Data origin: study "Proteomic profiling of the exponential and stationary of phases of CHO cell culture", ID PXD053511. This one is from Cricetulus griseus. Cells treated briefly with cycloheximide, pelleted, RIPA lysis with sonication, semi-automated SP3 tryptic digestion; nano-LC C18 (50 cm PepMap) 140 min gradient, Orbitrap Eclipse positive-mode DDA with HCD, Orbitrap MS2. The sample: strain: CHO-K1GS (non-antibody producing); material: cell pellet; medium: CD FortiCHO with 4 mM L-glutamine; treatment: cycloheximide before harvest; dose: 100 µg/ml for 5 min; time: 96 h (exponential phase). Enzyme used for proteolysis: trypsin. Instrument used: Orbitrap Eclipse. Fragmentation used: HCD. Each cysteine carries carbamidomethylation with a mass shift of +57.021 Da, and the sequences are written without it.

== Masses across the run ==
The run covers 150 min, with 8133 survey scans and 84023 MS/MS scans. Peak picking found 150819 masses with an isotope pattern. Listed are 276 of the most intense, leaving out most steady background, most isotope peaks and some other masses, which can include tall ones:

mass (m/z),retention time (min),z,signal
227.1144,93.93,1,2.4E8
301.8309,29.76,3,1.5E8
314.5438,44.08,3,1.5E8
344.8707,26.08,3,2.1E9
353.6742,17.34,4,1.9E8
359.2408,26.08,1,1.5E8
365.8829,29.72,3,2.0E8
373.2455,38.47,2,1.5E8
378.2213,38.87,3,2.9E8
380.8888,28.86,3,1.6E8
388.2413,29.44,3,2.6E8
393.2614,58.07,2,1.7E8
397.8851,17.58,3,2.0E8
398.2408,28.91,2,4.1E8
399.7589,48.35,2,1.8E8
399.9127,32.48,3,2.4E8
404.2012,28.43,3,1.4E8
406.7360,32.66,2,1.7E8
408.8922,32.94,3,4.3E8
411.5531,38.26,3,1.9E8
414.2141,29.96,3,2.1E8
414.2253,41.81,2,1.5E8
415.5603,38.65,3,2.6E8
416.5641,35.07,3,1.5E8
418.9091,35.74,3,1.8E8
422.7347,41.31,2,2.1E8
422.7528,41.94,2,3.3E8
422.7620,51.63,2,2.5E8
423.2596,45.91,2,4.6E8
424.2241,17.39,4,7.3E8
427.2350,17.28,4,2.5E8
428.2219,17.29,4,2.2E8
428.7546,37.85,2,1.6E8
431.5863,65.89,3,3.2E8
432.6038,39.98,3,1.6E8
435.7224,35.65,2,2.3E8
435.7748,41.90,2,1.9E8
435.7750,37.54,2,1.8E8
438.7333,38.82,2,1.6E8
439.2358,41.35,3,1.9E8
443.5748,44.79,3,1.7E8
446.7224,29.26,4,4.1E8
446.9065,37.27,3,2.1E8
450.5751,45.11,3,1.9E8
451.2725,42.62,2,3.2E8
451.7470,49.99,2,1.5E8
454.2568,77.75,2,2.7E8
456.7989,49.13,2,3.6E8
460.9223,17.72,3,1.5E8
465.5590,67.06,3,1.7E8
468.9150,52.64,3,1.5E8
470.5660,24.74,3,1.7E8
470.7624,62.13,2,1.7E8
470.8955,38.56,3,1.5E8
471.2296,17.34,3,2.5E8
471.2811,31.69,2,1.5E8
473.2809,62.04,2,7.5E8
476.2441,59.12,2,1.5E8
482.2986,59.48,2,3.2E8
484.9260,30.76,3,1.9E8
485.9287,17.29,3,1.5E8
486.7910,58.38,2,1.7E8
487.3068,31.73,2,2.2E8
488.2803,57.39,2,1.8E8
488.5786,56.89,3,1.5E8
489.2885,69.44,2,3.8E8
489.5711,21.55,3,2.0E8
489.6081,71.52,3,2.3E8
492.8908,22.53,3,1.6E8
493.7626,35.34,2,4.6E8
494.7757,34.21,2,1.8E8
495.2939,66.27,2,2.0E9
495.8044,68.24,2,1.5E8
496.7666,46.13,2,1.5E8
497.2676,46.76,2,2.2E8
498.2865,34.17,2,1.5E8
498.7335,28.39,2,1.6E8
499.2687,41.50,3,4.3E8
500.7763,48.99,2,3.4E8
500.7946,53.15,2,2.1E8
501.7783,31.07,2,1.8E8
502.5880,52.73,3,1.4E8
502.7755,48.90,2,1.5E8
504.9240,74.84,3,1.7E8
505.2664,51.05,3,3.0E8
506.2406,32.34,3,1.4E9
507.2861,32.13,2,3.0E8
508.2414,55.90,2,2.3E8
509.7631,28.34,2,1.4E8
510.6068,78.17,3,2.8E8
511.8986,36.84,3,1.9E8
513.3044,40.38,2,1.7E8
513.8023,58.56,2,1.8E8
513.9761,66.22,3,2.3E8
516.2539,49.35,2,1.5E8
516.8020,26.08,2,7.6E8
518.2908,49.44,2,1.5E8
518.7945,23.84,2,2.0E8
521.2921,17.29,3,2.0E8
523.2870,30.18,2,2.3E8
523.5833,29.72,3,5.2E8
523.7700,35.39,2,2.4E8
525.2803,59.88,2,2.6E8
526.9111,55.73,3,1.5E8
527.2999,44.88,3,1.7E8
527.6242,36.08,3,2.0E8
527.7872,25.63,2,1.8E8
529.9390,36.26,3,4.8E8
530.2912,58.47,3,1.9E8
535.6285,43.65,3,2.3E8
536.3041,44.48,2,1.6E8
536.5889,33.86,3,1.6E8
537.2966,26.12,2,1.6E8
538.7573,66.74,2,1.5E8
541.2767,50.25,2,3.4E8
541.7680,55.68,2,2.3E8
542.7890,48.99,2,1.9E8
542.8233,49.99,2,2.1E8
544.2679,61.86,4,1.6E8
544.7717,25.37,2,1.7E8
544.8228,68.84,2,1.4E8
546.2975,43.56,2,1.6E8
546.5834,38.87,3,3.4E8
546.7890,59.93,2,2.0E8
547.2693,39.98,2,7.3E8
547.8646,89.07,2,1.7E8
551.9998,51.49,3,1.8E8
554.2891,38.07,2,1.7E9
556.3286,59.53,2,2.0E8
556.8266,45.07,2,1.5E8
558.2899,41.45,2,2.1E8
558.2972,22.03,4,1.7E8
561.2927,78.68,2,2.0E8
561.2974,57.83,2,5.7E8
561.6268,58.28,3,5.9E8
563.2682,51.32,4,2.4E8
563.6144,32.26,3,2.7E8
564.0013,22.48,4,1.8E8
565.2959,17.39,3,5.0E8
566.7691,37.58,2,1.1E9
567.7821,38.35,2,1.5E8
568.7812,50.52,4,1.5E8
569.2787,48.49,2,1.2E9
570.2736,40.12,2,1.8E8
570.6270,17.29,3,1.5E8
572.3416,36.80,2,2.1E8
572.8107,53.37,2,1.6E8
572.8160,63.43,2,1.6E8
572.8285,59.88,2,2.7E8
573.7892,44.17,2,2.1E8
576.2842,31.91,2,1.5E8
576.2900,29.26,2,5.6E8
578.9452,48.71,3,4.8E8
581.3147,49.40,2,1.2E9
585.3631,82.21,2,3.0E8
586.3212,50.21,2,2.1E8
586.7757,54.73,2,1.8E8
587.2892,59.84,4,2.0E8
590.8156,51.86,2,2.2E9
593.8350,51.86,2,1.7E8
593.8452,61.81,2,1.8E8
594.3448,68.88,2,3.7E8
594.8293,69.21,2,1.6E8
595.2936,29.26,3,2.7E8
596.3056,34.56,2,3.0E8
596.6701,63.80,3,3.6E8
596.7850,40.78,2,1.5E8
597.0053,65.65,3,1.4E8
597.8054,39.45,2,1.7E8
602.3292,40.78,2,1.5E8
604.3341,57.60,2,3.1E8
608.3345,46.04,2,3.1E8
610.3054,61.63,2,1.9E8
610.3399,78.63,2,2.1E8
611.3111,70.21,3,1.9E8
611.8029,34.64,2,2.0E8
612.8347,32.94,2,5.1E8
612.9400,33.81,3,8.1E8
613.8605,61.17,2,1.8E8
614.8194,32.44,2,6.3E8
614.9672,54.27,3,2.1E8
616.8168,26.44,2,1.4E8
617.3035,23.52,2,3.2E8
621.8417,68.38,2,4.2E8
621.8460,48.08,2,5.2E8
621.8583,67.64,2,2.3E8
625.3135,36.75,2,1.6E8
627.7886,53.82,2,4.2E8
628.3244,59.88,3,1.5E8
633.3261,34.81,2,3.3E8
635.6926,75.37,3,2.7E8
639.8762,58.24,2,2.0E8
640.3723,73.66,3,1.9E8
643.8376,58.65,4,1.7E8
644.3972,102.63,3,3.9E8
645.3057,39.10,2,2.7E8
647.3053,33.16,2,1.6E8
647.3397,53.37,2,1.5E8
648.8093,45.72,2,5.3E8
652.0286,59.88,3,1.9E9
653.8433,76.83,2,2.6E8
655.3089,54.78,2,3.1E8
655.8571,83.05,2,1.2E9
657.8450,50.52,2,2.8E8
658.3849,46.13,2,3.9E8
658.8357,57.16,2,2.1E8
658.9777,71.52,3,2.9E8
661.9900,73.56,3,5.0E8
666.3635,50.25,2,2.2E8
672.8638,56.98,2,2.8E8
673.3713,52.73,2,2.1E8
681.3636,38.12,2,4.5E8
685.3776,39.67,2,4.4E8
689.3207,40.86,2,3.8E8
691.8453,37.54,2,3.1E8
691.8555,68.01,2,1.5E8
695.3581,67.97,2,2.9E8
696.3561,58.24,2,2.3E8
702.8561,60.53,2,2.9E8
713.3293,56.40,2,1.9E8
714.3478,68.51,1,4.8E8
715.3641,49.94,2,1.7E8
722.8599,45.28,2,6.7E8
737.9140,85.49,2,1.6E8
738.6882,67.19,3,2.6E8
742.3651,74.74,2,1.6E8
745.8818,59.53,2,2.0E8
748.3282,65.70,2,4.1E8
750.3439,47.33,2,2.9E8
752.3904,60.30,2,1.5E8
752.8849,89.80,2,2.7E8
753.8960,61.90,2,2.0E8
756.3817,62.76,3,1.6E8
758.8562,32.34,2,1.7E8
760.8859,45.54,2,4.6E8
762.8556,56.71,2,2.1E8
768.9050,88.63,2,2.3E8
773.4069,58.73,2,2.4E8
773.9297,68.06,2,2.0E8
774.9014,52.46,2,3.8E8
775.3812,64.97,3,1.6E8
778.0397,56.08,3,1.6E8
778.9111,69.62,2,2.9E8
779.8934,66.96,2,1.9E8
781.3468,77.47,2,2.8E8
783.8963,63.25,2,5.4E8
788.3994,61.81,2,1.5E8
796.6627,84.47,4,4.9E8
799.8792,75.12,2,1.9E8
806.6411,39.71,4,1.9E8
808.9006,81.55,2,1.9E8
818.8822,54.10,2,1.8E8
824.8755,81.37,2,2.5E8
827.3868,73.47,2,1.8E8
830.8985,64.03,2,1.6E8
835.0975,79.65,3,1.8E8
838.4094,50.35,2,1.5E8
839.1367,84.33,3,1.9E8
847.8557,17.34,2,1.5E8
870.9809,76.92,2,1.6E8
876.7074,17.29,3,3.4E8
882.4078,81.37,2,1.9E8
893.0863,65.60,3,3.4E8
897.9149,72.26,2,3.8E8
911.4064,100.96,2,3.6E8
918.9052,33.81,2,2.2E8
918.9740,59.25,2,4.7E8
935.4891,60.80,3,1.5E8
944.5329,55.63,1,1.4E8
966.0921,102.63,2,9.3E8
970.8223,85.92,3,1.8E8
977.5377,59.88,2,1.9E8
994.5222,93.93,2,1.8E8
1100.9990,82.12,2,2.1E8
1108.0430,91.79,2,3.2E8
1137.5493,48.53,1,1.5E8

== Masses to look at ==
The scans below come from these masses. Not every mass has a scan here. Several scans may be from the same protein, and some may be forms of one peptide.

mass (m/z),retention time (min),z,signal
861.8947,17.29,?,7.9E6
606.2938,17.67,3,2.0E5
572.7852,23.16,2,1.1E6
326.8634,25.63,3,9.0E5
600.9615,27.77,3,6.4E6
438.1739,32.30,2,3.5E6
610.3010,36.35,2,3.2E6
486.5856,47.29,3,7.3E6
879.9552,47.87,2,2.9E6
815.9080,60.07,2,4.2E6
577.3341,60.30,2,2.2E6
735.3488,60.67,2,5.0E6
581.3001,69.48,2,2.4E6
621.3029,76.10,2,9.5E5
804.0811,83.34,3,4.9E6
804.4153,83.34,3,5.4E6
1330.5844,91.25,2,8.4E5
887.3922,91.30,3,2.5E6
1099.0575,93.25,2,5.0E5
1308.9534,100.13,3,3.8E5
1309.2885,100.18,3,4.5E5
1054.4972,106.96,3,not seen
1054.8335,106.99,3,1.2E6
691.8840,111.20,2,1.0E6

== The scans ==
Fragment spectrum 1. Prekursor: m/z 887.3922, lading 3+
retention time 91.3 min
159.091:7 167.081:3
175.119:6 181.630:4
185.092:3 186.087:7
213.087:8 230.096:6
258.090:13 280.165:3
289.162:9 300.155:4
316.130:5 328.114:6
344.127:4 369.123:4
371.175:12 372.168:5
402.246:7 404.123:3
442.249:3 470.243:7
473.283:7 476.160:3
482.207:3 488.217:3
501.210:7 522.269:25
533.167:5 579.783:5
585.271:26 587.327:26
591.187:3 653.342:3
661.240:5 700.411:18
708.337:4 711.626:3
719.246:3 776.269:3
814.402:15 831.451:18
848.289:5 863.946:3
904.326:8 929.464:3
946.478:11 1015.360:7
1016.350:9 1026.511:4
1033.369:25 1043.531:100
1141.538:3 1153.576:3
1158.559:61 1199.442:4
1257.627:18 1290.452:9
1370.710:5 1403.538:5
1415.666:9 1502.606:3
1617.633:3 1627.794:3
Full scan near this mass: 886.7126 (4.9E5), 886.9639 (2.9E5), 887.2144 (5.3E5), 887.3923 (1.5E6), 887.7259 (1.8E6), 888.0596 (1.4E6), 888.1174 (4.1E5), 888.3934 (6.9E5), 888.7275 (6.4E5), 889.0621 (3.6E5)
Top hit: GQWECDQEPCLVDPDMINAINR
Confidence in the match: very high, 99%
Source protein: Tubulointerstitial nephritis antigen-like (Tinagl1, G3H1W4)
Matched peaks:
- 159.091: immonium W
- 175.119: y_1
- 185.092: int. DP-28
- 186.087: b_2
- 213.087: int. DP
- 230.096: int. PC-28
- 258.090: int. PC
- 289.162: y_2
- 316.130: int. WE
- 328.114: int. DPD
- 344.127: int. PDM
- 371.175: int. PCL
- 372.168: b_3
- 402.246: y_3
- 404.123: int. CDQ
- 470.243: int. PCLV
- 473.283: y_4
- 476.160: int. WEC
- 488.217: int. CLVD
- 501.210: b_4
- 522.269: y_9^2
- 533.167: int. ECDQ
- 579.783: y_10^2
- 585.271: int. PCLVD
- 587.327: y_5
- 591.187: int. WECD
- 661.240: b_5
- 700.411: y_6
- 776.269: b_6
- 814.402: y_14^2
- 831.451: y_7
- 904.326: b_7
- 946.478: y_8
- 1015.360: b_8-18
- 1016.350: b_8-17
- 1026.511: y_9-17
- 1033.369: b_8
- 1043.531: y_9
- 1141.538: y_10-17
- 1158.559: y_10
- 1257.627: y_11
- 1290.452: b_10
- 1370.710: y_12
- 1403.538: b_11
- 1502.606: b_12
- 1617.633: b_13
- 1627.794: y_14

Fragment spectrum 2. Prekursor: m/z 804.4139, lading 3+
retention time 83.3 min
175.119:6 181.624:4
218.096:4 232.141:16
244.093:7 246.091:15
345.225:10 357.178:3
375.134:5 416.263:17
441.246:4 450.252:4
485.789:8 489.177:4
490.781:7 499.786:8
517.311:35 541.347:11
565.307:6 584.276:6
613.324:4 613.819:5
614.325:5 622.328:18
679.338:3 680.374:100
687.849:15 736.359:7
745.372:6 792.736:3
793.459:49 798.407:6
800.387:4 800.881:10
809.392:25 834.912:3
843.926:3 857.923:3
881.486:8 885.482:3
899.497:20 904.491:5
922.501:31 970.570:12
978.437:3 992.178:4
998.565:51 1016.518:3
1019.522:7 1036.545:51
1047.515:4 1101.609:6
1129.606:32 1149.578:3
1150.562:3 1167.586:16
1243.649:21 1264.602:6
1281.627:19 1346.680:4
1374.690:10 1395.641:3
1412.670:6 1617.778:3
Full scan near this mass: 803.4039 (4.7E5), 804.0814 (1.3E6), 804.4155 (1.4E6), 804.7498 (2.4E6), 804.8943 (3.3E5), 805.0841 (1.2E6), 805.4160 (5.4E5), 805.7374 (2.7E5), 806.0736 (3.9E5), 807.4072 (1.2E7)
Top hit: LGTIRPSSSVMNMNEIYTALGR isolated at M+1
Confidence in the match: very high, 99%
Source protein: Tubulointerstitial nephritis antigen-like (Tinagl1, G3H1W4)
Matched peaks:
- 175.119: y_1
- 218.096: int. MN-28
- 232.141: y_2
- 244.093: int. NE
- 246.091: int. MN
- 345.225: y_3
- 357.178: int. NEI
- 375.134: int. MNE
- 416.263: y_4
- 441.246: b_9-18^2
- 450.252: b_9^2
- 489.177: int. NMNE
- 490.781: b_10-18^2
- 499.786: b_10^2
- 517.311: y_5
- 541.347: b_5
- 565.307: b_11^2
- 613.324: b_12-18^2
- 613.819: b_12-17^2
- 614.325: b_12-17^2+i
- 622.328: b_12^2
- 679.338: b_13-17^2
- 680.374: y_6
- 687.849: b_13^2
- 736.359: b_14-17^2
- 793.459: y_7
- 798.407: p-17^3
- 800.387: b_15-18^2
- 800.881: b_15-17^2
- 809.392: b_15^2
- 881.486: b_9-18
- 899.497: b_9
- 904.491: y_8-18
- 922.501: y_8
- 970.570: a_10
- 998.565: b_10
- 1019.522: y_9-17
- 1036.545: y_9
- 1101.609: a_11
- 1129.606: b_11
- 1149.578: y_10-18
- 1150.562: y_10-17
- 1167.586: y_10
- 1243.649: b_12
- 1264.602: y_11-17
- 1281.627: y_11
- 1374.690: b_13
- 1395.641: y_12-17
- 1412.670: y_12
- 1617.778: b_15

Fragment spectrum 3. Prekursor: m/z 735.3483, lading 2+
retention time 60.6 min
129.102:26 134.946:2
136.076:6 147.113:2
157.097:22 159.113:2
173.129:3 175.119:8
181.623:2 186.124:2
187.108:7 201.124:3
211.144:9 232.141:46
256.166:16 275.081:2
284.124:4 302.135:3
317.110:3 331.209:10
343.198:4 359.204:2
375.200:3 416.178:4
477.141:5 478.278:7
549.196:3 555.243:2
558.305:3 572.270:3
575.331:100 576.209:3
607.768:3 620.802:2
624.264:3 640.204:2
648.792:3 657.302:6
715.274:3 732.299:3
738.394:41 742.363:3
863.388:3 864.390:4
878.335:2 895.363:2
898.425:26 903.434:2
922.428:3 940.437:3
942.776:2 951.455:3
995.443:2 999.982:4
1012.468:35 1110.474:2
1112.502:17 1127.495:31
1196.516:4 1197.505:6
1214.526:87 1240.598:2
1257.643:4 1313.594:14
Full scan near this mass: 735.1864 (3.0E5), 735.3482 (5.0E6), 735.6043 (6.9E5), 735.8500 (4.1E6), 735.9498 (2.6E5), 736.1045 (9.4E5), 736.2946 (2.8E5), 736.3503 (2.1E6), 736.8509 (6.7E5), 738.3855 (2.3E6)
Top hit: GVVSDNCYPFVGR
Confidence in the match: very high, 99%
Source protein: Tubulointerstitial nephritis antigen-like (Tinagl1, G3H1W4)
Matched peaks:
- 129.102: a_2
- 136.076: immonium Y
- 157.097: b_2
- 159.113: int. VS-28
- 175.119: y_1
- 187.108: int. VS
- 232.141: y_2
- 256.166: b_3
- 275.081: int. NC
- 284.124: int. VSD-18
- 302.135: int. VSD
- 317.110: int. SDN
- 331.209: y_3
- 343.198: b_4
- 416.178: int. VSDN
- 477.141: int. SDNC
- 478.278: y_4
- 555.243: b_6-17
- 558.305: y_5-17
- 572.270: b_6
- 575.331: y_5
- 607.768: y_10^2
- 648.792: y_11-17^2
- 657.302: y_11^2
- 715.274: b_7-17
- 732.299: b_7
- 738.394: y_6
- 878.335: b_8-17
- 895.363: b_8
- 898.425: y_7
- 995.443: y_8-17
- 1012.468: y_8
- 1110.474: y_9-17
- 1127.495: y_9
- 1196.516: y_10-18
- 1197.505: y_10-17
- 1214.526: y_10
- 1313.594: y_11

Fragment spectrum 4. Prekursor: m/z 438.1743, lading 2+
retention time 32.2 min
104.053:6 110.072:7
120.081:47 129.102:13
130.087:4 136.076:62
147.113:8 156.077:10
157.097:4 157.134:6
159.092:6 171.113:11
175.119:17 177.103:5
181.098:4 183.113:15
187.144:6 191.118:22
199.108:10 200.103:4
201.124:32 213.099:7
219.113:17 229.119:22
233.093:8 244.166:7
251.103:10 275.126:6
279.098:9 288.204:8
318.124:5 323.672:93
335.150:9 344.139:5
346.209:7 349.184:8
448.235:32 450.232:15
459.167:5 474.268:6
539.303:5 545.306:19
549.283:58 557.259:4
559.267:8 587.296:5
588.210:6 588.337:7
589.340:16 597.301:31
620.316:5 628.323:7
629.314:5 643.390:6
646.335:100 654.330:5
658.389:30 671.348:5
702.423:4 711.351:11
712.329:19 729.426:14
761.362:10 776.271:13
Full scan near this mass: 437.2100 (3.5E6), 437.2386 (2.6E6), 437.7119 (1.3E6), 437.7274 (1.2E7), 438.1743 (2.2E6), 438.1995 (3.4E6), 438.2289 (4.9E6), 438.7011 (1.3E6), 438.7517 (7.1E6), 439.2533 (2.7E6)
Top hit: VGMEDMGH
Confidence in the match: high, 90%
Source protein: Tubulointerstitial nephritis antigen-like (Tinagl1, G3H1W4)
Matched peaks:
- 104.053: immonium M
- 110.072: immonium H
- 129.102: a_2
- 156.077: y_1
- 157.097: b_2
- 213.099: y_2
- 344.139: y_3
- 459.167: y_4
- 588.210: y_5
- 776.271: y_7
Likely also present: IDPTLCR, charge 2, m/z 437.73; its peaks: y_1 175.119, b_2 229.119, y_2 335.150, y_3 448.235, y_4 549.283, y_5 646.335, y_6 761.362

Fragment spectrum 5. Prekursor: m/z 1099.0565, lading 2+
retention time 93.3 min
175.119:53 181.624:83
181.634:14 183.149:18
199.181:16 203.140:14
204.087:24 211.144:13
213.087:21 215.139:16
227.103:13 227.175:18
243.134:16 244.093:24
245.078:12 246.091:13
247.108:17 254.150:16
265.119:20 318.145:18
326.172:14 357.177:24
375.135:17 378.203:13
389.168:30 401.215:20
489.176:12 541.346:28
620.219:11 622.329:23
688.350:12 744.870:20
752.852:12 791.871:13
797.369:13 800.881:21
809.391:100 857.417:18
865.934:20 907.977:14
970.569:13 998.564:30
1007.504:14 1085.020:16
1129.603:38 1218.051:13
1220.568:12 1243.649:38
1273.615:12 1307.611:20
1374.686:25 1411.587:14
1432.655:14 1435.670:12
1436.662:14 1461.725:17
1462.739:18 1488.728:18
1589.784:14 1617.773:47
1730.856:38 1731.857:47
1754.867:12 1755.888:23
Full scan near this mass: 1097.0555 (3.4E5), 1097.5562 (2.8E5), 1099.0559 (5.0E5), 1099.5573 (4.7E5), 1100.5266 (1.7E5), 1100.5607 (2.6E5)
Top hit: LGTIRPSSSVMNMNEIYTAL
Confidence in the match: high, 90%
Source protein: Tubulointerstitial nephritis antigen-like (Tinagl1, G3H1W4)
Matched peaks:
- 203.140: y_2
- 254.150: b_3-18
- 357.177: int. NEI
- 375.135: int. MNE
- 378.203: int. IYT
- 489.176: int. NMNE
- 541.346: b_5
- 622.329: b_12^2
- 744.870: b_14^2
- 800.881: b_15-17^2
- 809.391: b_15^2
- 857.417: b_16-17^2
- 865.934: b_16^2
- 970.569: a_10
- 998.564: b_10
- 1129.603: b_11
- 1243.649: b_12
- 1374.686: b_13
- 1488.728: b_14
- 1589.784: a_15
- 1617.773: b_15
- 1730.856: b_16
- 1731.857: b_16+i

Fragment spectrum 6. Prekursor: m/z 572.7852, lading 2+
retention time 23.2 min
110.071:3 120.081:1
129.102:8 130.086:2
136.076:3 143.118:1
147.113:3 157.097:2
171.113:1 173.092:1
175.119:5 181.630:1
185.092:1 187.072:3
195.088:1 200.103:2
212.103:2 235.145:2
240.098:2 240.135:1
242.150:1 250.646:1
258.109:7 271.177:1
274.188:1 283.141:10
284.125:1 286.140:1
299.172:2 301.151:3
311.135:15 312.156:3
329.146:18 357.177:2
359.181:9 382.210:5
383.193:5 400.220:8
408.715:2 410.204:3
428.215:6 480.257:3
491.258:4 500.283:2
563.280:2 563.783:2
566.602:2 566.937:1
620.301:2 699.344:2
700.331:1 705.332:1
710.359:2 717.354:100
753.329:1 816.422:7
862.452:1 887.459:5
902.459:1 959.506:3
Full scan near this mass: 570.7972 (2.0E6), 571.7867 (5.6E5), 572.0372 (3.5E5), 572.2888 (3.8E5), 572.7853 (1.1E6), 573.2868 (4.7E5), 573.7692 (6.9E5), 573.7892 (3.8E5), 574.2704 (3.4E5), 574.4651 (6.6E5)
Top hit: EGAAVPEASASR
Confidence in the match: very high, 99%
Source protein: DNA mismatch repair protein (Msh6, A0A9J7JJD7)
Matched peaks:
- 143.118: int. AV-28
- 171.113: int. AV
- 175.119: y_1
- 187.072: b_2
- 200.103: int. GAA
- 240.098: b_3-18
- 242.150: int. AAV
- 258.109: b_3
- 299.172: int. GAAV
- 301.151: a_4
- 311.135: b_4-18
- 329.146: b_4
- 359.181: y_7^2
- 400.220: a_5
- 408.715: y_8^2
- 410.204: b_5-18
- 428.215: b_5
- 491.258: y_5
- 563.783: p-18^2
- 620.301: y_6
- 699.344: y_7-18
- 700.331: y_7-17
- 717.354: y_7
- 816.422: y_8
- 887.459: y_9

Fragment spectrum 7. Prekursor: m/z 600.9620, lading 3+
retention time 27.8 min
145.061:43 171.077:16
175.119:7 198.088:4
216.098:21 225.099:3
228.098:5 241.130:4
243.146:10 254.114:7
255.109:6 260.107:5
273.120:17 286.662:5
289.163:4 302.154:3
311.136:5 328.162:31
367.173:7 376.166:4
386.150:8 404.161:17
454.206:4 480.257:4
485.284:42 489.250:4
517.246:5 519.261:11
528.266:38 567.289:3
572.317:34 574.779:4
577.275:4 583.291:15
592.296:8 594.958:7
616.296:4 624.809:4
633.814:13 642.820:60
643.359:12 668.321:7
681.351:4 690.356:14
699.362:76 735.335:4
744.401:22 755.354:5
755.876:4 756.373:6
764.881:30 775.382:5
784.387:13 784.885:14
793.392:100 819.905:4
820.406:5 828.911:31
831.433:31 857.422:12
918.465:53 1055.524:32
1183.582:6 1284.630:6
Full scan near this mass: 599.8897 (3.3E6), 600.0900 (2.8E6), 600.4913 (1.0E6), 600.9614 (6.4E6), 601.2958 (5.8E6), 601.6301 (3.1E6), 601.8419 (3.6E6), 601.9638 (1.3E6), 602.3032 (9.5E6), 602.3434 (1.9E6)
Top hit: SGAGMITQHSSTASPVNR
Confidence in the match: very high, 99%
Source protein: SAFB-like transcription modulator (Sltm, A0A8C2MUB2)
Matched peaks:
- 145.061: b_2
- 175.119: y_1
- 198.088: b_3-18
- 216.098: b_3
- 225.099: int. HS
- 243.146: y_4^2
- 255.109: b_4-18
- 260.107: int. AGM
- 273.120: b_4
- 286.662: y_5^2
- 289.163: y_2
- 302.154: int. GMI
- 367.173: int. TQH
- 376.166: a_5
- 386.150: b_5-18
- 404.161: b_5
- 454.206: int. TQHS
- 480.257: int. ITQH
- 485.284: y_4
- 489.250: a_6
- 517.246: b_6
- 519.261: y_10-18^2
- 528.266: y_10^2
- 572.317: y_5
- 583.291: y_11-18^2
- 592.296: y_11^2
- 594.958: p-18^3
- 633.814: y_12-18^2
- 642.820: y_12^2
- 643.359: y_6
- 690.356: y_13-18^2
- 699.362: y_13^2
- 744.401: y_7
- 755.876: y_14-18^2
- 756.373: y_14-17^2
- 764.881: y_14^2
- 784.387: y_15-18^2
- 784.885: y_15-17^2
- 793.392: y_15^2
- 819.905: y_16-18^2
- 820.406: y_16-17^2
- 828.911: y_16^2
- 831.433: y_8
- 857.422: y_17^2
- 918.465: y_9
- 1055.524: y_10
- 1183.582: y_11
- 1284.630: y_12

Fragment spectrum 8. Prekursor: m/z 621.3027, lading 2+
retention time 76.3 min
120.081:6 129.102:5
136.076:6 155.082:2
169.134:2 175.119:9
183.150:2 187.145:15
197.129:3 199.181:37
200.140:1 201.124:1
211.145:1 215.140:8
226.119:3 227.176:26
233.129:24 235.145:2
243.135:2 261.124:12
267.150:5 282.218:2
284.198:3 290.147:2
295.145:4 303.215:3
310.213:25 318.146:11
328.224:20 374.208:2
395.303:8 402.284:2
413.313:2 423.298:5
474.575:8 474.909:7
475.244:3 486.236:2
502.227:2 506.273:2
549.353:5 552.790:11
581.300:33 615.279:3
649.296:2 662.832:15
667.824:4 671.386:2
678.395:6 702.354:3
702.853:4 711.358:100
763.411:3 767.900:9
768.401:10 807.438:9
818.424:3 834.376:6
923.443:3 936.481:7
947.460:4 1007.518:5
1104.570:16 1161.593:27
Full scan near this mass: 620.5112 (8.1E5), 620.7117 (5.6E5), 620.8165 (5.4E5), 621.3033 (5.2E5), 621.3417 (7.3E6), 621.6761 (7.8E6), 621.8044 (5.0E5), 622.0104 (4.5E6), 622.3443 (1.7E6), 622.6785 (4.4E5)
Top hit: FFIGQFPDDR
Confidence in the match: high, 90%
Source protein: DNA mismatch repair protein (Msh6, A0A9J7JJD7)
Matched peaks:
- 120.081: immonium F
- 175.119: y_1
- 267.150: a_2
- 290.147: y_2
- 295.145: b_2
- 502.227: y_4
- 649.296: y_5
- 834.376: y_7
- 947.460: y_8
Likely also present: LLTLPYGPAEEEFVKR, charge 3, m/z 621.34; its peaks: b_2 227.176, y_2 303.215, b_3 328.224, y_3 402.284, y_4 549.353, y_5 678.395, y_6 807.438, y_7 936.481, y_8 1007.518, y_9 1104.570, y_10 1161.593

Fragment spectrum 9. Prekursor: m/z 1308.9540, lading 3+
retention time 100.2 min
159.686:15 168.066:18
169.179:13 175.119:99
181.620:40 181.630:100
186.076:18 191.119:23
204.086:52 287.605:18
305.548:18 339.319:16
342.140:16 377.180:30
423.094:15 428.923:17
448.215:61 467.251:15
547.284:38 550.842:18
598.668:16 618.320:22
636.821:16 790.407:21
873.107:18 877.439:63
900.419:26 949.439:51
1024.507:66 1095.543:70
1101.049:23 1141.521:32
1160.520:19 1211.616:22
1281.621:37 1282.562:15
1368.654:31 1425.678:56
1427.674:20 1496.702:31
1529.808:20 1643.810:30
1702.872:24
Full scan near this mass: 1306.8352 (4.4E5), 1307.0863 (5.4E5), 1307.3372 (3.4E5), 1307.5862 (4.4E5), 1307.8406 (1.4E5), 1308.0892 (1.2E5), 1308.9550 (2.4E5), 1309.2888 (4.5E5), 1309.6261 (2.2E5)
Top hit: AFEASEKWPNLIQEPLDQGNCAGSWAFSTAAVASDR isolated at M+1
Confidence in the match: high, 85%
Runners-up: something unlisted [very low, 15%]
Source protein: Tubulointerstitial nephritis antigen-like (Tinagl1, G3H1W4)
Matched peaks:
- 175.119: y_1
- 191.119: a_2
- 377.180: y_3
- 448.215: y_4
- 547.284: y_5
- 618.320: y_6
- 790.407: y_8
- 877.439: y_9
- 949.439: b_8
- 1024.507: y_10
- 1095.543: y_11
- 1281.621: y_12
- 1368.654: y_13
- 1425.678: y_14
- 1496.702: y_15
- 1643.810: b_14

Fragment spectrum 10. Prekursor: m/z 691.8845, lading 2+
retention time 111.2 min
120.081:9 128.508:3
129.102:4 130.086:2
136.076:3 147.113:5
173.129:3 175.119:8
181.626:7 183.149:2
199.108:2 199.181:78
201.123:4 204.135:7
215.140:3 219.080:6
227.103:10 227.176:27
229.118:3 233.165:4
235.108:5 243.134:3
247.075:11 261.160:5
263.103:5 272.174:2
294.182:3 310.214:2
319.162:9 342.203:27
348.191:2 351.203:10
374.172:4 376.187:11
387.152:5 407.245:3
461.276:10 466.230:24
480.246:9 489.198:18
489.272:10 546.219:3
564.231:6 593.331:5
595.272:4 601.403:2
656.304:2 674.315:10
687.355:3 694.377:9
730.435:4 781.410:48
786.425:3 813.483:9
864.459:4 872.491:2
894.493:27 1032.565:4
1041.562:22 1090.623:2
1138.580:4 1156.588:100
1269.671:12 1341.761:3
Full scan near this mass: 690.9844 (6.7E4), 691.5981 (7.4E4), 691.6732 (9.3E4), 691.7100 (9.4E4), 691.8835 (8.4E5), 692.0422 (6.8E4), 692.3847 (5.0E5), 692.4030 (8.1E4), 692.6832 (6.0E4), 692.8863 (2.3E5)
Top hit: IIDFLSTLEGFK
Confidence in the match: very high, 99%
Source protein: DNA mismatch repair protein (Msh6, A0A9J7JJD7)
Matched peaks:
- 120.081: immonium F
- 129.102: y_1-18
- 130.086: y_1-17
- 147.113: y_1
- 173.129: int. LS-28
- 199.181: a_2
- 201.123: int. LS
- 215.140: int. TL
- 227.176: b_2
- 229.118: int. ID
- 233.165: int. FL-28
- 235.108: int. DF-28
- 243.134: int. LE
- 261.160: int. FL
- 263.103: int. DF
- 294.182: y_2
- 342.203: b_3
- 348.191: int. FLS
- 351.203: y_3
- 376.187: int. IDF
- 461.276: a_4
- 480.246: y_4
- 489.272: b_4
- 593.331: y_5
- 694.377: y_6
- 781.410: y_7
- 894.493: y_8
- 1032.565: b_9
- 1041.562: y_9
- 1138.580: y_10-18
- 1156.588: y_10
- 1269.671: y_11

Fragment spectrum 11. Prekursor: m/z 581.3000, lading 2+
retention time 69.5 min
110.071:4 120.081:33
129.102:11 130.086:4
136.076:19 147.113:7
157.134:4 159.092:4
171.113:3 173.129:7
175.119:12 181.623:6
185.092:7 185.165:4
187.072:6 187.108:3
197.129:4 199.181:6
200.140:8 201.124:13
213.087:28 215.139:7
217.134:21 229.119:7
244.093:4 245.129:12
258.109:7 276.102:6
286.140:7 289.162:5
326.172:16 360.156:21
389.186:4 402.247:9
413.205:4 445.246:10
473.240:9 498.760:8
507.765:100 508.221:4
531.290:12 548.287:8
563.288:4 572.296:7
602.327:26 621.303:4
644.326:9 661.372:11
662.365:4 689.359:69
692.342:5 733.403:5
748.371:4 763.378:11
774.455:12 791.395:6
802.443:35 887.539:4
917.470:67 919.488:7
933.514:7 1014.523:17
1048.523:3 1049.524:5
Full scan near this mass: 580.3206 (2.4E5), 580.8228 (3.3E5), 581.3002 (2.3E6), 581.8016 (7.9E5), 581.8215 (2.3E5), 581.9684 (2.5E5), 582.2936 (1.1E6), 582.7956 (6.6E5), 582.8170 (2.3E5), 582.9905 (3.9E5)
Top hit: FPDLSAELNR
Confidence in the match: very high, 99%
Source protein: DNA mismatch repair protein (Msh6, A0A9J7JJD7)
Matched peaks:
- 120.081: immonium F
- 173.129: int. LS-28
- 175.119: y_1
- 185.092: int. PD-28
- 201.124: int. LS
- 213.087: int. PD
- 217.134: a_2
- 229.119: int. DL
- 245.129: b_2
- 289.162: y_2
- 326.172: int. PDL
- 360.156: b_3
- 402.247: y_3
- 413.205: int. PDLS
- 445.246: a_4
- 473.240: b_4
- 498.760: y_9-18^2
- 507.765: y_9^2
- 531.290: y_4
- 572.296: p-18^2
- 602.327: y_5
- 689.359: y_6
- 802.443: y_7
- 917.470: y_8
- 1014.523: y_9

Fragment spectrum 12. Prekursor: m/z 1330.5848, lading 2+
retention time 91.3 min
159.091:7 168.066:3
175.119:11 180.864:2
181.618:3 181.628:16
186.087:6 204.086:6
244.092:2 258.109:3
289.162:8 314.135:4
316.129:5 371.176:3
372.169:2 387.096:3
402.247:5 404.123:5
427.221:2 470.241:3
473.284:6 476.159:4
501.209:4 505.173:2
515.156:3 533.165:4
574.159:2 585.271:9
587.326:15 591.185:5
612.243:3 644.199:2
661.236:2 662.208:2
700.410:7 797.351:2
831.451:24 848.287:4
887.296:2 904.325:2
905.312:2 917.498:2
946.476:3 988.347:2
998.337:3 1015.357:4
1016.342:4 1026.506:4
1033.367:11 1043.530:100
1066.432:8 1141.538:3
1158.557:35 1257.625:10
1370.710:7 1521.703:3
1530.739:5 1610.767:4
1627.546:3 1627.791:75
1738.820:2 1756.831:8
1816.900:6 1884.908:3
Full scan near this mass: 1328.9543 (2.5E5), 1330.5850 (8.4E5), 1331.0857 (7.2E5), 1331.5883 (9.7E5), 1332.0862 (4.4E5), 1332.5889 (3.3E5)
The same neutral mass as scan 1, in a different charge state and at about the same time. Shared peaks include scan 1's y_6, y_7, y_8, y_9, y_10, y_11, y_12 and y_14.
Top hit: GQWECDQEPCLVDPDMINAINR
Confidence in the match: very high, 99%
Source protein: Tubulointerstitial nephritis antigen-like (Tinagl1, G3H1W4)
Matched peaks:
- 159.091: immonium W
- 175.119: y_1
- 186.087: b_2
- 244.092: int. DQ
- 258.109: int. QE
- 289.162: y_2
- 316.129: int. WE
- 371.176: int. PCL
- 372.169: b_3
- 402.247: y_3
- 404.123: int. CDQ
- 470.241: int. PCLV
- 473.284: y_4
- 476.159: int. WEC
- 501.209: b_4
- 533.165: int. ECDQ
- 585.271: int. PCLVD
- 587.326: y_5
- 591.185: int. WECD
- 661.236: b_5
- 700.410: y_6
- 831.451: y_7
- 887.296: b_7-17
- 904.325: b_7
- 946.476: y_8
- 1015.357: b_8-18
- 1016.342: b_8-17
- 1026.506: y_9-17
- 1033.367: b_8
- 1043.530: y_9
- 1141.538: y_10-17
- 1158.557: y_10
- 1257.625: y_11
- 1370.710: y_12
- 1530.739: y_13
- 1610.767: y_14-17
- 1627.791: y_14
- 1738.820: y_15-18
- 1756.831: y_15
- 1884.908: y_16

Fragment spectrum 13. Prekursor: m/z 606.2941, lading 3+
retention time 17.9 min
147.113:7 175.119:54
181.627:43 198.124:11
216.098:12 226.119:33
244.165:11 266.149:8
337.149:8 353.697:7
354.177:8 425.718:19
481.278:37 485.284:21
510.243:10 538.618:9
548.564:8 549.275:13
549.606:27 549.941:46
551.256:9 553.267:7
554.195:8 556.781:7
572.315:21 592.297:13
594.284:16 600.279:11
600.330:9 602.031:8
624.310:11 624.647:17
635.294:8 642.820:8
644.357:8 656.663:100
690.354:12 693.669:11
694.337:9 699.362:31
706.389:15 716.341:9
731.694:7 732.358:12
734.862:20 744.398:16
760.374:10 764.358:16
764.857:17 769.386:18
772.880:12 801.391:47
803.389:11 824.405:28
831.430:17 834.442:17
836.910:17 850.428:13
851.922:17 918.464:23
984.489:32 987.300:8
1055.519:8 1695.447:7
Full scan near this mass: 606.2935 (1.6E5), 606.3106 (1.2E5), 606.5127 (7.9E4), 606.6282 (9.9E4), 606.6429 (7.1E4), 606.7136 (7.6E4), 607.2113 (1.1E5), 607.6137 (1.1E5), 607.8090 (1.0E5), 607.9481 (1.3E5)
Relative to scan 7, the neutral mass is about 16.00 Da heavier. Shared peaks include scan 7's y_5, y_7, y_8, y_9, y_10, y_11^2, y_12^2 and y_13^2. Moved by the same mass, divided by the ion's charge: scan 7's y_14^2 to 772.880, y_15^2 to 801.391, y_16^2 to 836.910.
Top hit: SGAGM[Oxidation]ITQHSSTASPVNR
Confidence in the match: very high, 99%
Source protein: SAFB-like transcription modulator (Sltm, A0A8C2MUB2)
Matched peaks:
- 175.119: y_1
- 216.098: b_3
- 485.284: y_4
- 572.315: y_5
- 592.297: y_11^2
- 642.820: y_12^2
- 690.354: y_13-18^2
- 699.362: y_13^2
- 744.398: y_7
- 764.358: y_14-17^2
- 764.857: b_16^2
- 769.386: y_15-64^2
- 772.880: y_14^2
- 801.391: y_15^2
- 831.430: y_8
- 836.910: y_16^2
- 918.464: y_9
- 1055.519: y_10
Likely also present: KPPSAPQQPQPPAPHPQQQHPQNQAHR, charge 5, m/z 606.11; its peaks: b_5 481.278, b_7 706.389, b_8 834.442, y_7 850.428

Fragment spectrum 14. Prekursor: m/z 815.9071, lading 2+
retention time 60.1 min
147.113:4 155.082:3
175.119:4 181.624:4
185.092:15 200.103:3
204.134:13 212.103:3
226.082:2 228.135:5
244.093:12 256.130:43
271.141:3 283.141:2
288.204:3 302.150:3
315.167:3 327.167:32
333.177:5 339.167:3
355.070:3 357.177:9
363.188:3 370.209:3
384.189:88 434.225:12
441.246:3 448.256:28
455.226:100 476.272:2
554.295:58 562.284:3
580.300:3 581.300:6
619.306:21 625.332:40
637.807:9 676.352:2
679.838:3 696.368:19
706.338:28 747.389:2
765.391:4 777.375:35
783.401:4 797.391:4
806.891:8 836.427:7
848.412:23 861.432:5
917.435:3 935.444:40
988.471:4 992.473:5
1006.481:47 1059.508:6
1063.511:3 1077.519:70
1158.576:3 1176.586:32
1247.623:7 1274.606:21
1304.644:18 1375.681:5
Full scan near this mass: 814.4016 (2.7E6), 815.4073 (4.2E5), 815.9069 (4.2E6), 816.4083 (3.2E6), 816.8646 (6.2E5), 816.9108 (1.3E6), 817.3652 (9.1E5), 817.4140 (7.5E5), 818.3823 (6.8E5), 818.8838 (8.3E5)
Top hit: [Acetyl]-AAAAGAVAASAASGQTEGK
Confidence in the match: very high, 99%
Source protein: SAFB-like transcription modulator (Sltm, A0A8C2MUB2)
Matched peaks:
- 147.113: y_1
- 185.092: b_2
- 200.103: int. AAG
- 204.134: y_2
- 228.135: a_3
- 256.130: b_3
- 271.141: int. AAAG
- 315.167: y_3-18
- 327.167: b_4
- 333.177: y_3
- 384.189: b_5
- 434.225: y_4
- 455.226: b_6
- 554.295: b_7
- 562.284: y_5
- 619.306: y_6
- 625.332: b_8
- 679.838: y_16-17^2
- 696.368: b_9
- 706.338: y_7
- 765.391: b_10-18
- 777.375: y_8
- 783.401: b_10
- 836.427: b_11-18
- 848.412: y_9
- 917.435: y_10-18
- 935.444: y_10
- 988.471: y_11-18
- 1006.481: y_11
- 1059.508: y_12-18
- 1077.519: y_12
- 1158.576: y_13-18
- 1176.586: y_13
- 1247.623: y_14
- 1304.644: y_15
- 1375.681: y_16
Likely also present: QDLPNAMNAAEITDK, charge 2, m/z 815.89; its peaks: b_2 244.093, b_3 357.177, y_3 363.188, y_4 476.272, y_6 676.352, y_7 747.389, y_8 861.432, y_9 992.473, y_10 1063.511, y_12 1274.606

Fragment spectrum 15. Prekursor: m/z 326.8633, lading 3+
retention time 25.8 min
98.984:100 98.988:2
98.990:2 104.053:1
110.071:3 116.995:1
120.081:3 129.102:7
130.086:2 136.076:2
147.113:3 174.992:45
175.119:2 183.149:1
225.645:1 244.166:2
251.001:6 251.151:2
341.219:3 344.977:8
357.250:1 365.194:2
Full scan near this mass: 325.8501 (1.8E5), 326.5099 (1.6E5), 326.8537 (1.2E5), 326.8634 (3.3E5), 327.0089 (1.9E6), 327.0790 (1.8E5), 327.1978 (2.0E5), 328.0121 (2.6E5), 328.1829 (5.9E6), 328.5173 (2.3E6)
Top hit: IHNIGSPLK
Confidence in the match: high, 90%
Source protein: DNA mismatch repair protein (Msh6, A0A9J7JJD7)
Matched peaks:
- 110.071: immonium H
- 129.102: y_1-18
- 130.086: y_1-17
- 147.113: y_1
- 251.151: b_2
- 357.250: y_3
- 365.194: b_3

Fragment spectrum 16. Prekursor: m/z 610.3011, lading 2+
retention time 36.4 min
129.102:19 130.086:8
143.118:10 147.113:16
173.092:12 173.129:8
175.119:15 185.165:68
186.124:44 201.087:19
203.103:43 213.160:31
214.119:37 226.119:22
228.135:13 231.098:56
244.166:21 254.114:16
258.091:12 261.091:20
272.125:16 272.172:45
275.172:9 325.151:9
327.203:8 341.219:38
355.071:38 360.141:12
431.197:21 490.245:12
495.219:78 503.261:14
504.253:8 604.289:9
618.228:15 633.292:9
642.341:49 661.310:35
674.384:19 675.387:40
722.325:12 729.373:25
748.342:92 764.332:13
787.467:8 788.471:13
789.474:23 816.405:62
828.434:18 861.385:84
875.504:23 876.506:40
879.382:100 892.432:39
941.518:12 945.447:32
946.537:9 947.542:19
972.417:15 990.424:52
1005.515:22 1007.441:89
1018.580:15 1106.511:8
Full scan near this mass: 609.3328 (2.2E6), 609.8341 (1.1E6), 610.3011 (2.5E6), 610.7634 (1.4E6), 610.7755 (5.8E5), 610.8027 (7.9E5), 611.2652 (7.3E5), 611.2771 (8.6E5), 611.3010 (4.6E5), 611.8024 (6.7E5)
Top hit: IVQMSGNSMPR
Confidence in the match: very high, 99%
Source protein: SAFB-like transcription modulator (Sltm, A0A8C2MUB2)
Matched peaks:
- 175.119: y_1
- 185.165: a_2
- 213.160: b_2
- 228.135: int. VQ
- 272.172: y_2
- 341.219: b_3
- 490.245: y_4
- 495.219: y_9-18^2
- 604.289: y_5
- 661.310: y_6
- 748.342: y_7
- 879.382: y_8
- 990.424: y_9-17
- 1007.441: y_9
- 1106.511: y_10
Likely also present: TEEPMEMEPK, charge 2, m/z 610.76; its peaks: y_1 147.113, b_2 231.098, y_2 244.166, b_3 360.141, y_4 504.253, y_5 633.292, y_6 764.332, y_7 861.385

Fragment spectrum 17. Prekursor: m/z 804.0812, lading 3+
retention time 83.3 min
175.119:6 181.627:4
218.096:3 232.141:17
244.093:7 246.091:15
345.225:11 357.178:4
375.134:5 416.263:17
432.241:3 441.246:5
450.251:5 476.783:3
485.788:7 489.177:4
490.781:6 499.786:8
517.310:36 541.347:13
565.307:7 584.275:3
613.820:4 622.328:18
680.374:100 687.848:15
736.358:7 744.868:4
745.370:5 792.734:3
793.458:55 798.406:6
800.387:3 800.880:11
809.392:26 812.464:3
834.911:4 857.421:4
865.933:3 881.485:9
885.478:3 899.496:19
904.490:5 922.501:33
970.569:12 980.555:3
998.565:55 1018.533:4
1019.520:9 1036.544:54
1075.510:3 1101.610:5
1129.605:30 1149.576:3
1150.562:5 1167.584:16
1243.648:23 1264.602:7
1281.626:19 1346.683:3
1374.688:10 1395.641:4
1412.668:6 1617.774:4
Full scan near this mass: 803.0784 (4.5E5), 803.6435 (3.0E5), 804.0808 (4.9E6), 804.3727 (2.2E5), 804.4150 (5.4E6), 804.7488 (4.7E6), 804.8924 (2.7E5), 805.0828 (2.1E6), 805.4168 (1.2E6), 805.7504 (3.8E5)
Against scan 5, the neutral mass is about 213.12 Da heavier. The peaks in common include that scan's b_11, b_12, b_12^2, b_13, b_14^2, b_15, b_15^2 and b_16^2. Moved by the same mass: that scan's y_2 to 416.263 (y_4 here).
Top hit: LGTIRPSSSVMNMNEIYTALGR
Confidence in the match: very high, 99%
Source protein: Tubulointerstitial nephritis antigen-like (Tinagl1, G3H1W4)
Matched peaks:
- 175.119: y_1
- 218.096: int. MN-28
- 232.141: y_2
- 244.093: int. NE
- 246.091: int. MN
- 345.225: y_3
- 357.178: int. NEI
- 375.134: int. MNE
- 416.263: y_4
- 441.246: b_9-18^2
- 450.251: b_9^2
- 489.177: int. NMNE
- 490.781: b_10-18^2
- 499.786: b_10^2
- 517.310: y_5
- 541.347: b_5
- 565.307: b_11^2
- 613.820: b_12-17^2
- 622.328: b_12^2
- 680.374: y_6
- 687.848: b_13^2
- 736.358: b_14-17^2
- 744.868: b_14^2
- 745.370: b_14^2+i
- 793.458: y_7
- 798.406: p-17^3
- 800.387: b_15-18^2
- 800.880: b_15-17^2
- 809.392: b_15^2
- 812.464: b_8
- 857.421: b_16-17^2
- 865.933: b_16^2
- 881.485: b_9-18
- 899.496: b_9
- 904.490: y_8-18
- 922.501: y_8
- 970.569: a_10
- 980.555: b_10-18
- 998.565: b_10
- 1018.533: y_9-18
- 1019.520: y_9-17
- 1036.544: y_9
- 1101.610: a_11
- 1129.605: b_11
- 1149.576: y_10-18
- 1150.562: y_10-17
- 1167.584: y_10
- 1243.648: b_12
- 1264.602: y_11-17
- 1281.626: y_11
- 1374.688: b_13
- 1395.641: y_12-17
- 1412.668: y_12
- 1617.774: b_15

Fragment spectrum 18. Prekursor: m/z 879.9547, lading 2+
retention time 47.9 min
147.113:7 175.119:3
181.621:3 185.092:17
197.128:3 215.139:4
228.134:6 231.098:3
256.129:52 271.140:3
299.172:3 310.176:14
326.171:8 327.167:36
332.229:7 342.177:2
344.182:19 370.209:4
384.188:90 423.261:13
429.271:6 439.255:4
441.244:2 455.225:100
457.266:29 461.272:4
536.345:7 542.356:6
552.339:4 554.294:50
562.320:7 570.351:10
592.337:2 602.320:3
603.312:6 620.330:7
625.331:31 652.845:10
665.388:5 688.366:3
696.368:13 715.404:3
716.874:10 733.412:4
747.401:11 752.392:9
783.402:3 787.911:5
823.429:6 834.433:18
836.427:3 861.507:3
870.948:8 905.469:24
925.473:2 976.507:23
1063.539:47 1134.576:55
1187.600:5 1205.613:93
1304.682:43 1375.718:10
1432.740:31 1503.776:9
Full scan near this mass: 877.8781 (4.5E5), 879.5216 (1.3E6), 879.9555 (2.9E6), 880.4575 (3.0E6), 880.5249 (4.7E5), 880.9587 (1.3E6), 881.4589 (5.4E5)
Against scan 14, the neutral mass is about 128.10 Da heavier. Recurring here: scan 14's b_4, b_5, b_6, b_7, b_8, b_9, b_10 and y_1. Moved by the same mass: scan 14's y_2 to 332.229 (y_3 here), y_3 to 461.272 (y_4 here), y_4 to 562.320 (y_5 here), y_6 to 747.401 (y_7 here), y_7 to 834.433 (y_8 here).
Top hit: [Acetyl]-AAAAGAVAASAASGQTEGKK
Confidence in the match: very high, 99%
Source protein: SAFB-like transcription modulator (Sltm, A0A8C2MUB2)
Matched peaks:
- 147.113: y_1
- 185.092: b_2
- 228.134: a_3
- 231.098: int. TE
- 256.129: b_3
- 271.140: int. AAAG
- 299.172: a_4
- 327.167: b_4
- 332.229: y_3
- 384.188: b_5
- 455.225: b_6
- 461.272: y_4
- 554.294: b_7
- 562.320: y_5
- 603.312: y_13^2
- 625.331: b_8
- 652.845: y_14^2
- 688.366: y_15^2
- 696.368: b_9
- 716.874: y_16^2
- 747.401: y_7
- 752.392: y_17^2
- 783.402: b_10
- 787.911: y_18^2
- 823.429: y_19^2
- 834.433: y_8
- 836.427: b_11-18
- 870.948: p-18^2
- 905.469: y_9
- 925.473: b_12
- 976.507: y_10
- 1063.539: y_11
- 1134.576: y_12
- 1187.600: y_13-18
- 1205.613: y_13
- 1304.682: y_14
- 1375.718: y_15
- 1432.740: y_16
- 1503.776: y_17

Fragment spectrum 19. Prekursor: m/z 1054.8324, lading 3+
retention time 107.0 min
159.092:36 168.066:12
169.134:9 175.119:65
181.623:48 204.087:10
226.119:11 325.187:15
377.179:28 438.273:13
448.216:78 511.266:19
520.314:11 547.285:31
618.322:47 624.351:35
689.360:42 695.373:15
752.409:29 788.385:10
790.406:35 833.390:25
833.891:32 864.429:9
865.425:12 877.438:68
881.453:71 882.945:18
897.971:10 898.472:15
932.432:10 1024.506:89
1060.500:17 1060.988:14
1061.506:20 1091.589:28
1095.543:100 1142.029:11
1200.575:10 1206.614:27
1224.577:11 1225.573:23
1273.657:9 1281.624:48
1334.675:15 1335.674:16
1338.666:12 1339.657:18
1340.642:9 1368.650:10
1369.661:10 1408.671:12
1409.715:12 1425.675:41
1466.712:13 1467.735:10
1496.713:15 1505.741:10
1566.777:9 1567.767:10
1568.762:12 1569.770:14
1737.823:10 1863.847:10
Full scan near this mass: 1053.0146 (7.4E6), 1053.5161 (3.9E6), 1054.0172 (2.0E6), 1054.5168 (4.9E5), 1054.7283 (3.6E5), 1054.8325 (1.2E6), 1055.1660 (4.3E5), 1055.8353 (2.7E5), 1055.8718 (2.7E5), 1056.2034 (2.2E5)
Top hit: WPNLIQEPLDQGNCAGSWAFSTAAVASDR isolated at M+1
Confidence in the match: very high, 99%
Source protein: Tubulointerstitial nephritis antigen-like (Tinagl1, G3H1W4)
Matched peaks:
- 159.092: immonium W
- 175.119: y_1
- 325.187: int. PNL
- 377.179: y_3
- 438.273: int. PNLI
- 448.216: y_4
- 511.266: b_4
- 547.285: y_5
- 618.322: y_6
- 624.351: b_5
- 689.360: y_7
- 695.373: int. PNLIQE
- 752.409: b_6
- 790.406: y_8
- 864.429: b_7-17
- 865.425: b_7-17+i
- 877.438: y_9
- 881.453: b_7
- 1024.506: y_10
- 1091.589: b_9
- 1095.543: y_11
- 1206.614: b_10
- 1281.624: y_12
- 1334.675: b_11
- 1335.674: b_11+i
- 1368.650: y_13
- 1369.661: y_13+i
- 1425.675: y_14
- 1496.713: y_15
- 1505.741: b_13
- 1863.847: b_17-17

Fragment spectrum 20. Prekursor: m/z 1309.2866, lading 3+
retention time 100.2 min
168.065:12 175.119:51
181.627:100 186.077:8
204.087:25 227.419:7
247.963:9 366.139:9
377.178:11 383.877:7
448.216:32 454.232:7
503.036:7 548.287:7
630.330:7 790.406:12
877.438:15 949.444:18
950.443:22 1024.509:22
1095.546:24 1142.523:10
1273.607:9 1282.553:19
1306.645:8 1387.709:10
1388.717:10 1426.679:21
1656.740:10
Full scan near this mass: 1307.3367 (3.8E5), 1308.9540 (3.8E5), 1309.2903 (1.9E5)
Top hit: AFEASEKWPNLIQEPLDQGNCAGSWAFSTAAVASDR isolated at M+2
Confidence in the match: high, 85%
Runners-up: something unlisted [very low, 15%]
Source protein: Tubulointerstitial nephritis antigen-like (Tinagl1, G3H1W4)
Matched peaks:
- 175.119: y_1
- 377.178: y_3
- 448.216: y_4
- 454.232: int. PLDQ
- 790.406: y_8
- 877.438: y_9
- 949.444: b_8
- 950.443: b_8+i
- 1024.509: y_10
- 1095.546: y_11
- 1142.523: b_10-18
- 1656.740: y_16

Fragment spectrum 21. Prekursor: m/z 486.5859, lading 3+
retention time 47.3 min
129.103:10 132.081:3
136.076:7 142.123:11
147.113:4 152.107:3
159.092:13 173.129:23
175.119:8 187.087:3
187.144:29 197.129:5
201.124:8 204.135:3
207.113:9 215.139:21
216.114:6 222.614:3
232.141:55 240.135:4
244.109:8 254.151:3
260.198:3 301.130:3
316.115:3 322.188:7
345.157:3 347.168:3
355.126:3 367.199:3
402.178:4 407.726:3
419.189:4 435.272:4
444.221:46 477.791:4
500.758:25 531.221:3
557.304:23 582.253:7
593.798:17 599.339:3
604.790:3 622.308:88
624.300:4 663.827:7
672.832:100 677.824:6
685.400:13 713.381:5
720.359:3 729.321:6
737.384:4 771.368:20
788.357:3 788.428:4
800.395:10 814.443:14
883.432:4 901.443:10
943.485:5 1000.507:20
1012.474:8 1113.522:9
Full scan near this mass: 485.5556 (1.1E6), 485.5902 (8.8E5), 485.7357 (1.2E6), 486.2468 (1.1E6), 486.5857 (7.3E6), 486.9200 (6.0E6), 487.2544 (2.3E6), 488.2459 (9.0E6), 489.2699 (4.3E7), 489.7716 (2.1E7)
Top hit: ITGWGEEKLPDGR
Confidence in the match: very high, 99%
Source protein: Tubulointerstitial nephritis antigen-like (Tinagl1, G3H1W4)
Matched peaks:
- 159.092: immonium W
- 175.119: y_1
- 187.144: a_2
- 197.129: b_2-18
- 215.139: b_2
- 216.114: int. GW-28
- 222.614: y_4^2
- 232.141: y_2
- 244.109: int. GW
- 254.151: b_3-18
- 301.130: int. GWG
- 316.115: int. GEE
- 345.157: int. TGW
- 347.168: y_3
- 402.178: int. TGWG
- 407.726: y_7^2
- 444.221: y_4
- 500.758: y_9^2
- 557.304: y_5
- 593.798: y_10^2
- 622.308: y_11^2
- 663.827: y_12-18^2
- 672.832: y_12^2
- 685.400: y_6
- 814.443: y_7
- 883.432: b_8-18
- 901.443: b_8
- 943.485: y_8
- 1000.507: y_9

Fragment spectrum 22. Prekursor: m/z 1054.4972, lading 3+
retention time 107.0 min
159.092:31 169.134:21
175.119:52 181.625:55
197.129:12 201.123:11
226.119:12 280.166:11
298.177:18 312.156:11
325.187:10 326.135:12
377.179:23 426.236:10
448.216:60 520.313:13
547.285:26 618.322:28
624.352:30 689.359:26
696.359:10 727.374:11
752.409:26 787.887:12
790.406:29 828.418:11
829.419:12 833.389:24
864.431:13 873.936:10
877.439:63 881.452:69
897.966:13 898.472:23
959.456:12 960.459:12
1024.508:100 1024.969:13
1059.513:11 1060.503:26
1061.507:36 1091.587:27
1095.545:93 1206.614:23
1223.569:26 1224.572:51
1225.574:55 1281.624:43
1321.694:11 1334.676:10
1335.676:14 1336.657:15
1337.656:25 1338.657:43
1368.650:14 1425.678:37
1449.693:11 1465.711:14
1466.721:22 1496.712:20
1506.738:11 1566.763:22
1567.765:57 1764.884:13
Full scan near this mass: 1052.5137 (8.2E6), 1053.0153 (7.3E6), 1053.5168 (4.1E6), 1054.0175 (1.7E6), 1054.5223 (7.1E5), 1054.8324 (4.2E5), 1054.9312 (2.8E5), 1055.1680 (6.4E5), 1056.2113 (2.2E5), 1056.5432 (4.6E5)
Top hit: WPNLIQEPLDQGNCAGSWAFSTAAVASDR
Confidence in the match: very high, 99%
Source protein: Tubulointerstitial nephritis antigen-like (Tinagl1, G3H1W4)
Matched peaks:
- 159.092: immonium W
- 175.119: y_1
- 325.187: int. PNL
- 377.179: y_3
- 448.216: y_4
- 547.285: y_5
- 618.322: y_6
- 624.352: b_5
- 689.359: y_7
- 752.409: b_6
- 790.406: y_8
- 864.431: b_7-17
- 877.439: y_9
- 881.452: b_7
- 1024.508: y_10
- 1091.587: b_9
- 1095.545: y_11
- 1206.614: b_10
- 1281.624: y_12
- 1334.676: b_11
- 1335.676: b_11+i
- 1368.650: y_13
- 1425.678: y_14
- 1496.712: y_15

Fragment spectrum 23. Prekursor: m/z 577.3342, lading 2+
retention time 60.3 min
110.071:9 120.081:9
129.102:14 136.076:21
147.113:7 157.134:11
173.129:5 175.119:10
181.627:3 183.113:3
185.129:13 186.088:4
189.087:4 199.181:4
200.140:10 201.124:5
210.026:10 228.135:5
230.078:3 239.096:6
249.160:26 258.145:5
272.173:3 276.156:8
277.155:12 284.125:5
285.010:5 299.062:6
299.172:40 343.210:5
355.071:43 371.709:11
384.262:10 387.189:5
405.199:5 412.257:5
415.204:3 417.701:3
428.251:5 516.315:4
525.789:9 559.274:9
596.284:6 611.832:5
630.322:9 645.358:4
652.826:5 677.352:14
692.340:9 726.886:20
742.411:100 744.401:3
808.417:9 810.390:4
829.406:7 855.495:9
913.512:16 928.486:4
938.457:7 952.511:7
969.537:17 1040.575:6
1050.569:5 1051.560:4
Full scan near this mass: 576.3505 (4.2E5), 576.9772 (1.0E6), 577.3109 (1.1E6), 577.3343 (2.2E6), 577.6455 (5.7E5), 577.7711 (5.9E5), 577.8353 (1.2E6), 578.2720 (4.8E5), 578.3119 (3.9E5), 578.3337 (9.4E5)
Top hit: LANLPEEVIR
Confidence in the match: very high, 99%
Source protein: DNA mismatch repair protein (Msh6, A0A9J7JJD7)
Matched peaks:
- 157.134: a_2
- 175.119: y_1
- 185.129: b_2
- 299.172: b_3
- 371.709: y_6^2
- 384.262: a_4
- 412.257: b_4
- 428.251: y_7^2
- 516.315: y_4
- 645.358: y_5
- 742.411: y_6
- 855.495: y_7
- 952.511: y_8-17
- 969.537: y_8
- 1040.575: y_9

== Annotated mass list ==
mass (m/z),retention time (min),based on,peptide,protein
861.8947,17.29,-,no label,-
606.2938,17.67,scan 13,SGAGM[Oxidation]ITQHSSTASPVNR,Sltm
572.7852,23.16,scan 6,EGAAVPEASASR,Msh6
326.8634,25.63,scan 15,IHNIGSPLK,Msh6
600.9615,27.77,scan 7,SGAGMITQHSSTASPVNR,Sltm
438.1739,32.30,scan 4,VGMEDMGH,Tinagl1
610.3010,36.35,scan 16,IVQMSGNSMPR,Sltm
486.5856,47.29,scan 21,ITGWGEEKLPDGR,Tinagl1
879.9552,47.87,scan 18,[Acetyl]-AAAAGAVAASAASGQTEGKK,Sltm
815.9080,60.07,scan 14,[Acetyl]-AAAAGAVAASAASGQTEGK,Sltm
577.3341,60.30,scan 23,LANLPEEVIR,Msh6
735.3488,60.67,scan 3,GVVSDNCYPFVGR,Tinagl1
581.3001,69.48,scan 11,FPDLSAELNR,Msh6
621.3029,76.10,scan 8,FFIGQFPDDR,Msh6
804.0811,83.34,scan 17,LGTIRPSSSVMNMNEIYTALGR,Tinagl1
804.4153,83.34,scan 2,LGTIRPSSSVMNMNEIYTALGR isolated at M+1,Tinagl1
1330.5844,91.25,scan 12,GQWECDQEPCLVDPDMINAINR,Tinagl1
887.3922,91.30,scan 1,GQWECDQEPCLVDPDMINAINR,Tinagl1
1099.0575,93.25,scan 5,LGTIRPSSSVMNMNEIYTAL,Tinagl1
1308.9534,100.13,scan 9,AFEASEKWPNLIQEPLDQGNCAGSWAFSTAAVASDR isolated at M+1,Tinagl1
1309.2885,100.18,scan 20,AFEASEKWPNLIQEPLDQGNCAGSWAFSTAAVASDR isolated at M+2,Tinagl1
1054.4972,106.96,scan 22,WPNLIQEPLDQGNCAGSWAFSTAAVASDR,Tinagl1
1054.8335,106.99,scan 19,WPNLIQEPLDQGNCAGSWAFSTAAVASDR isolated at M+1,Tinagl1
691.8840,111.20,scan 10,IIDFLSTLEGFK,Msh6

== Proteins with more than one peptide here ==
- Scans 1, 2, 3, 4, 5, 9, 12, 17, 19, 20, 21 and 22: 8 peptides of Tubulointerstitial nephritis antigen-like (Tinagl1, G3H1W4). These scans cover residues 130-151, 177-198, 205-240, 285-297, 403-415 and 458-465 of its 465 residues.
- Scans 6, 8, 10, 11, 15 and 23: 6 peptides of DNA mismatch repair protein (Msh6, A0A9J7JJD7). These scans cover residues 30-41, 566-575, 822-830, 852-863, 899-908 and 1303-1312 of its 1358 residues.
- Scans 7, 13, 14, 16 and 18: 4 peptides of SAFB-like transcription modulator (Sltm, A0A8C2MUB2). These scans cover residues 2-21 and 988-1016 of its 1033 residues.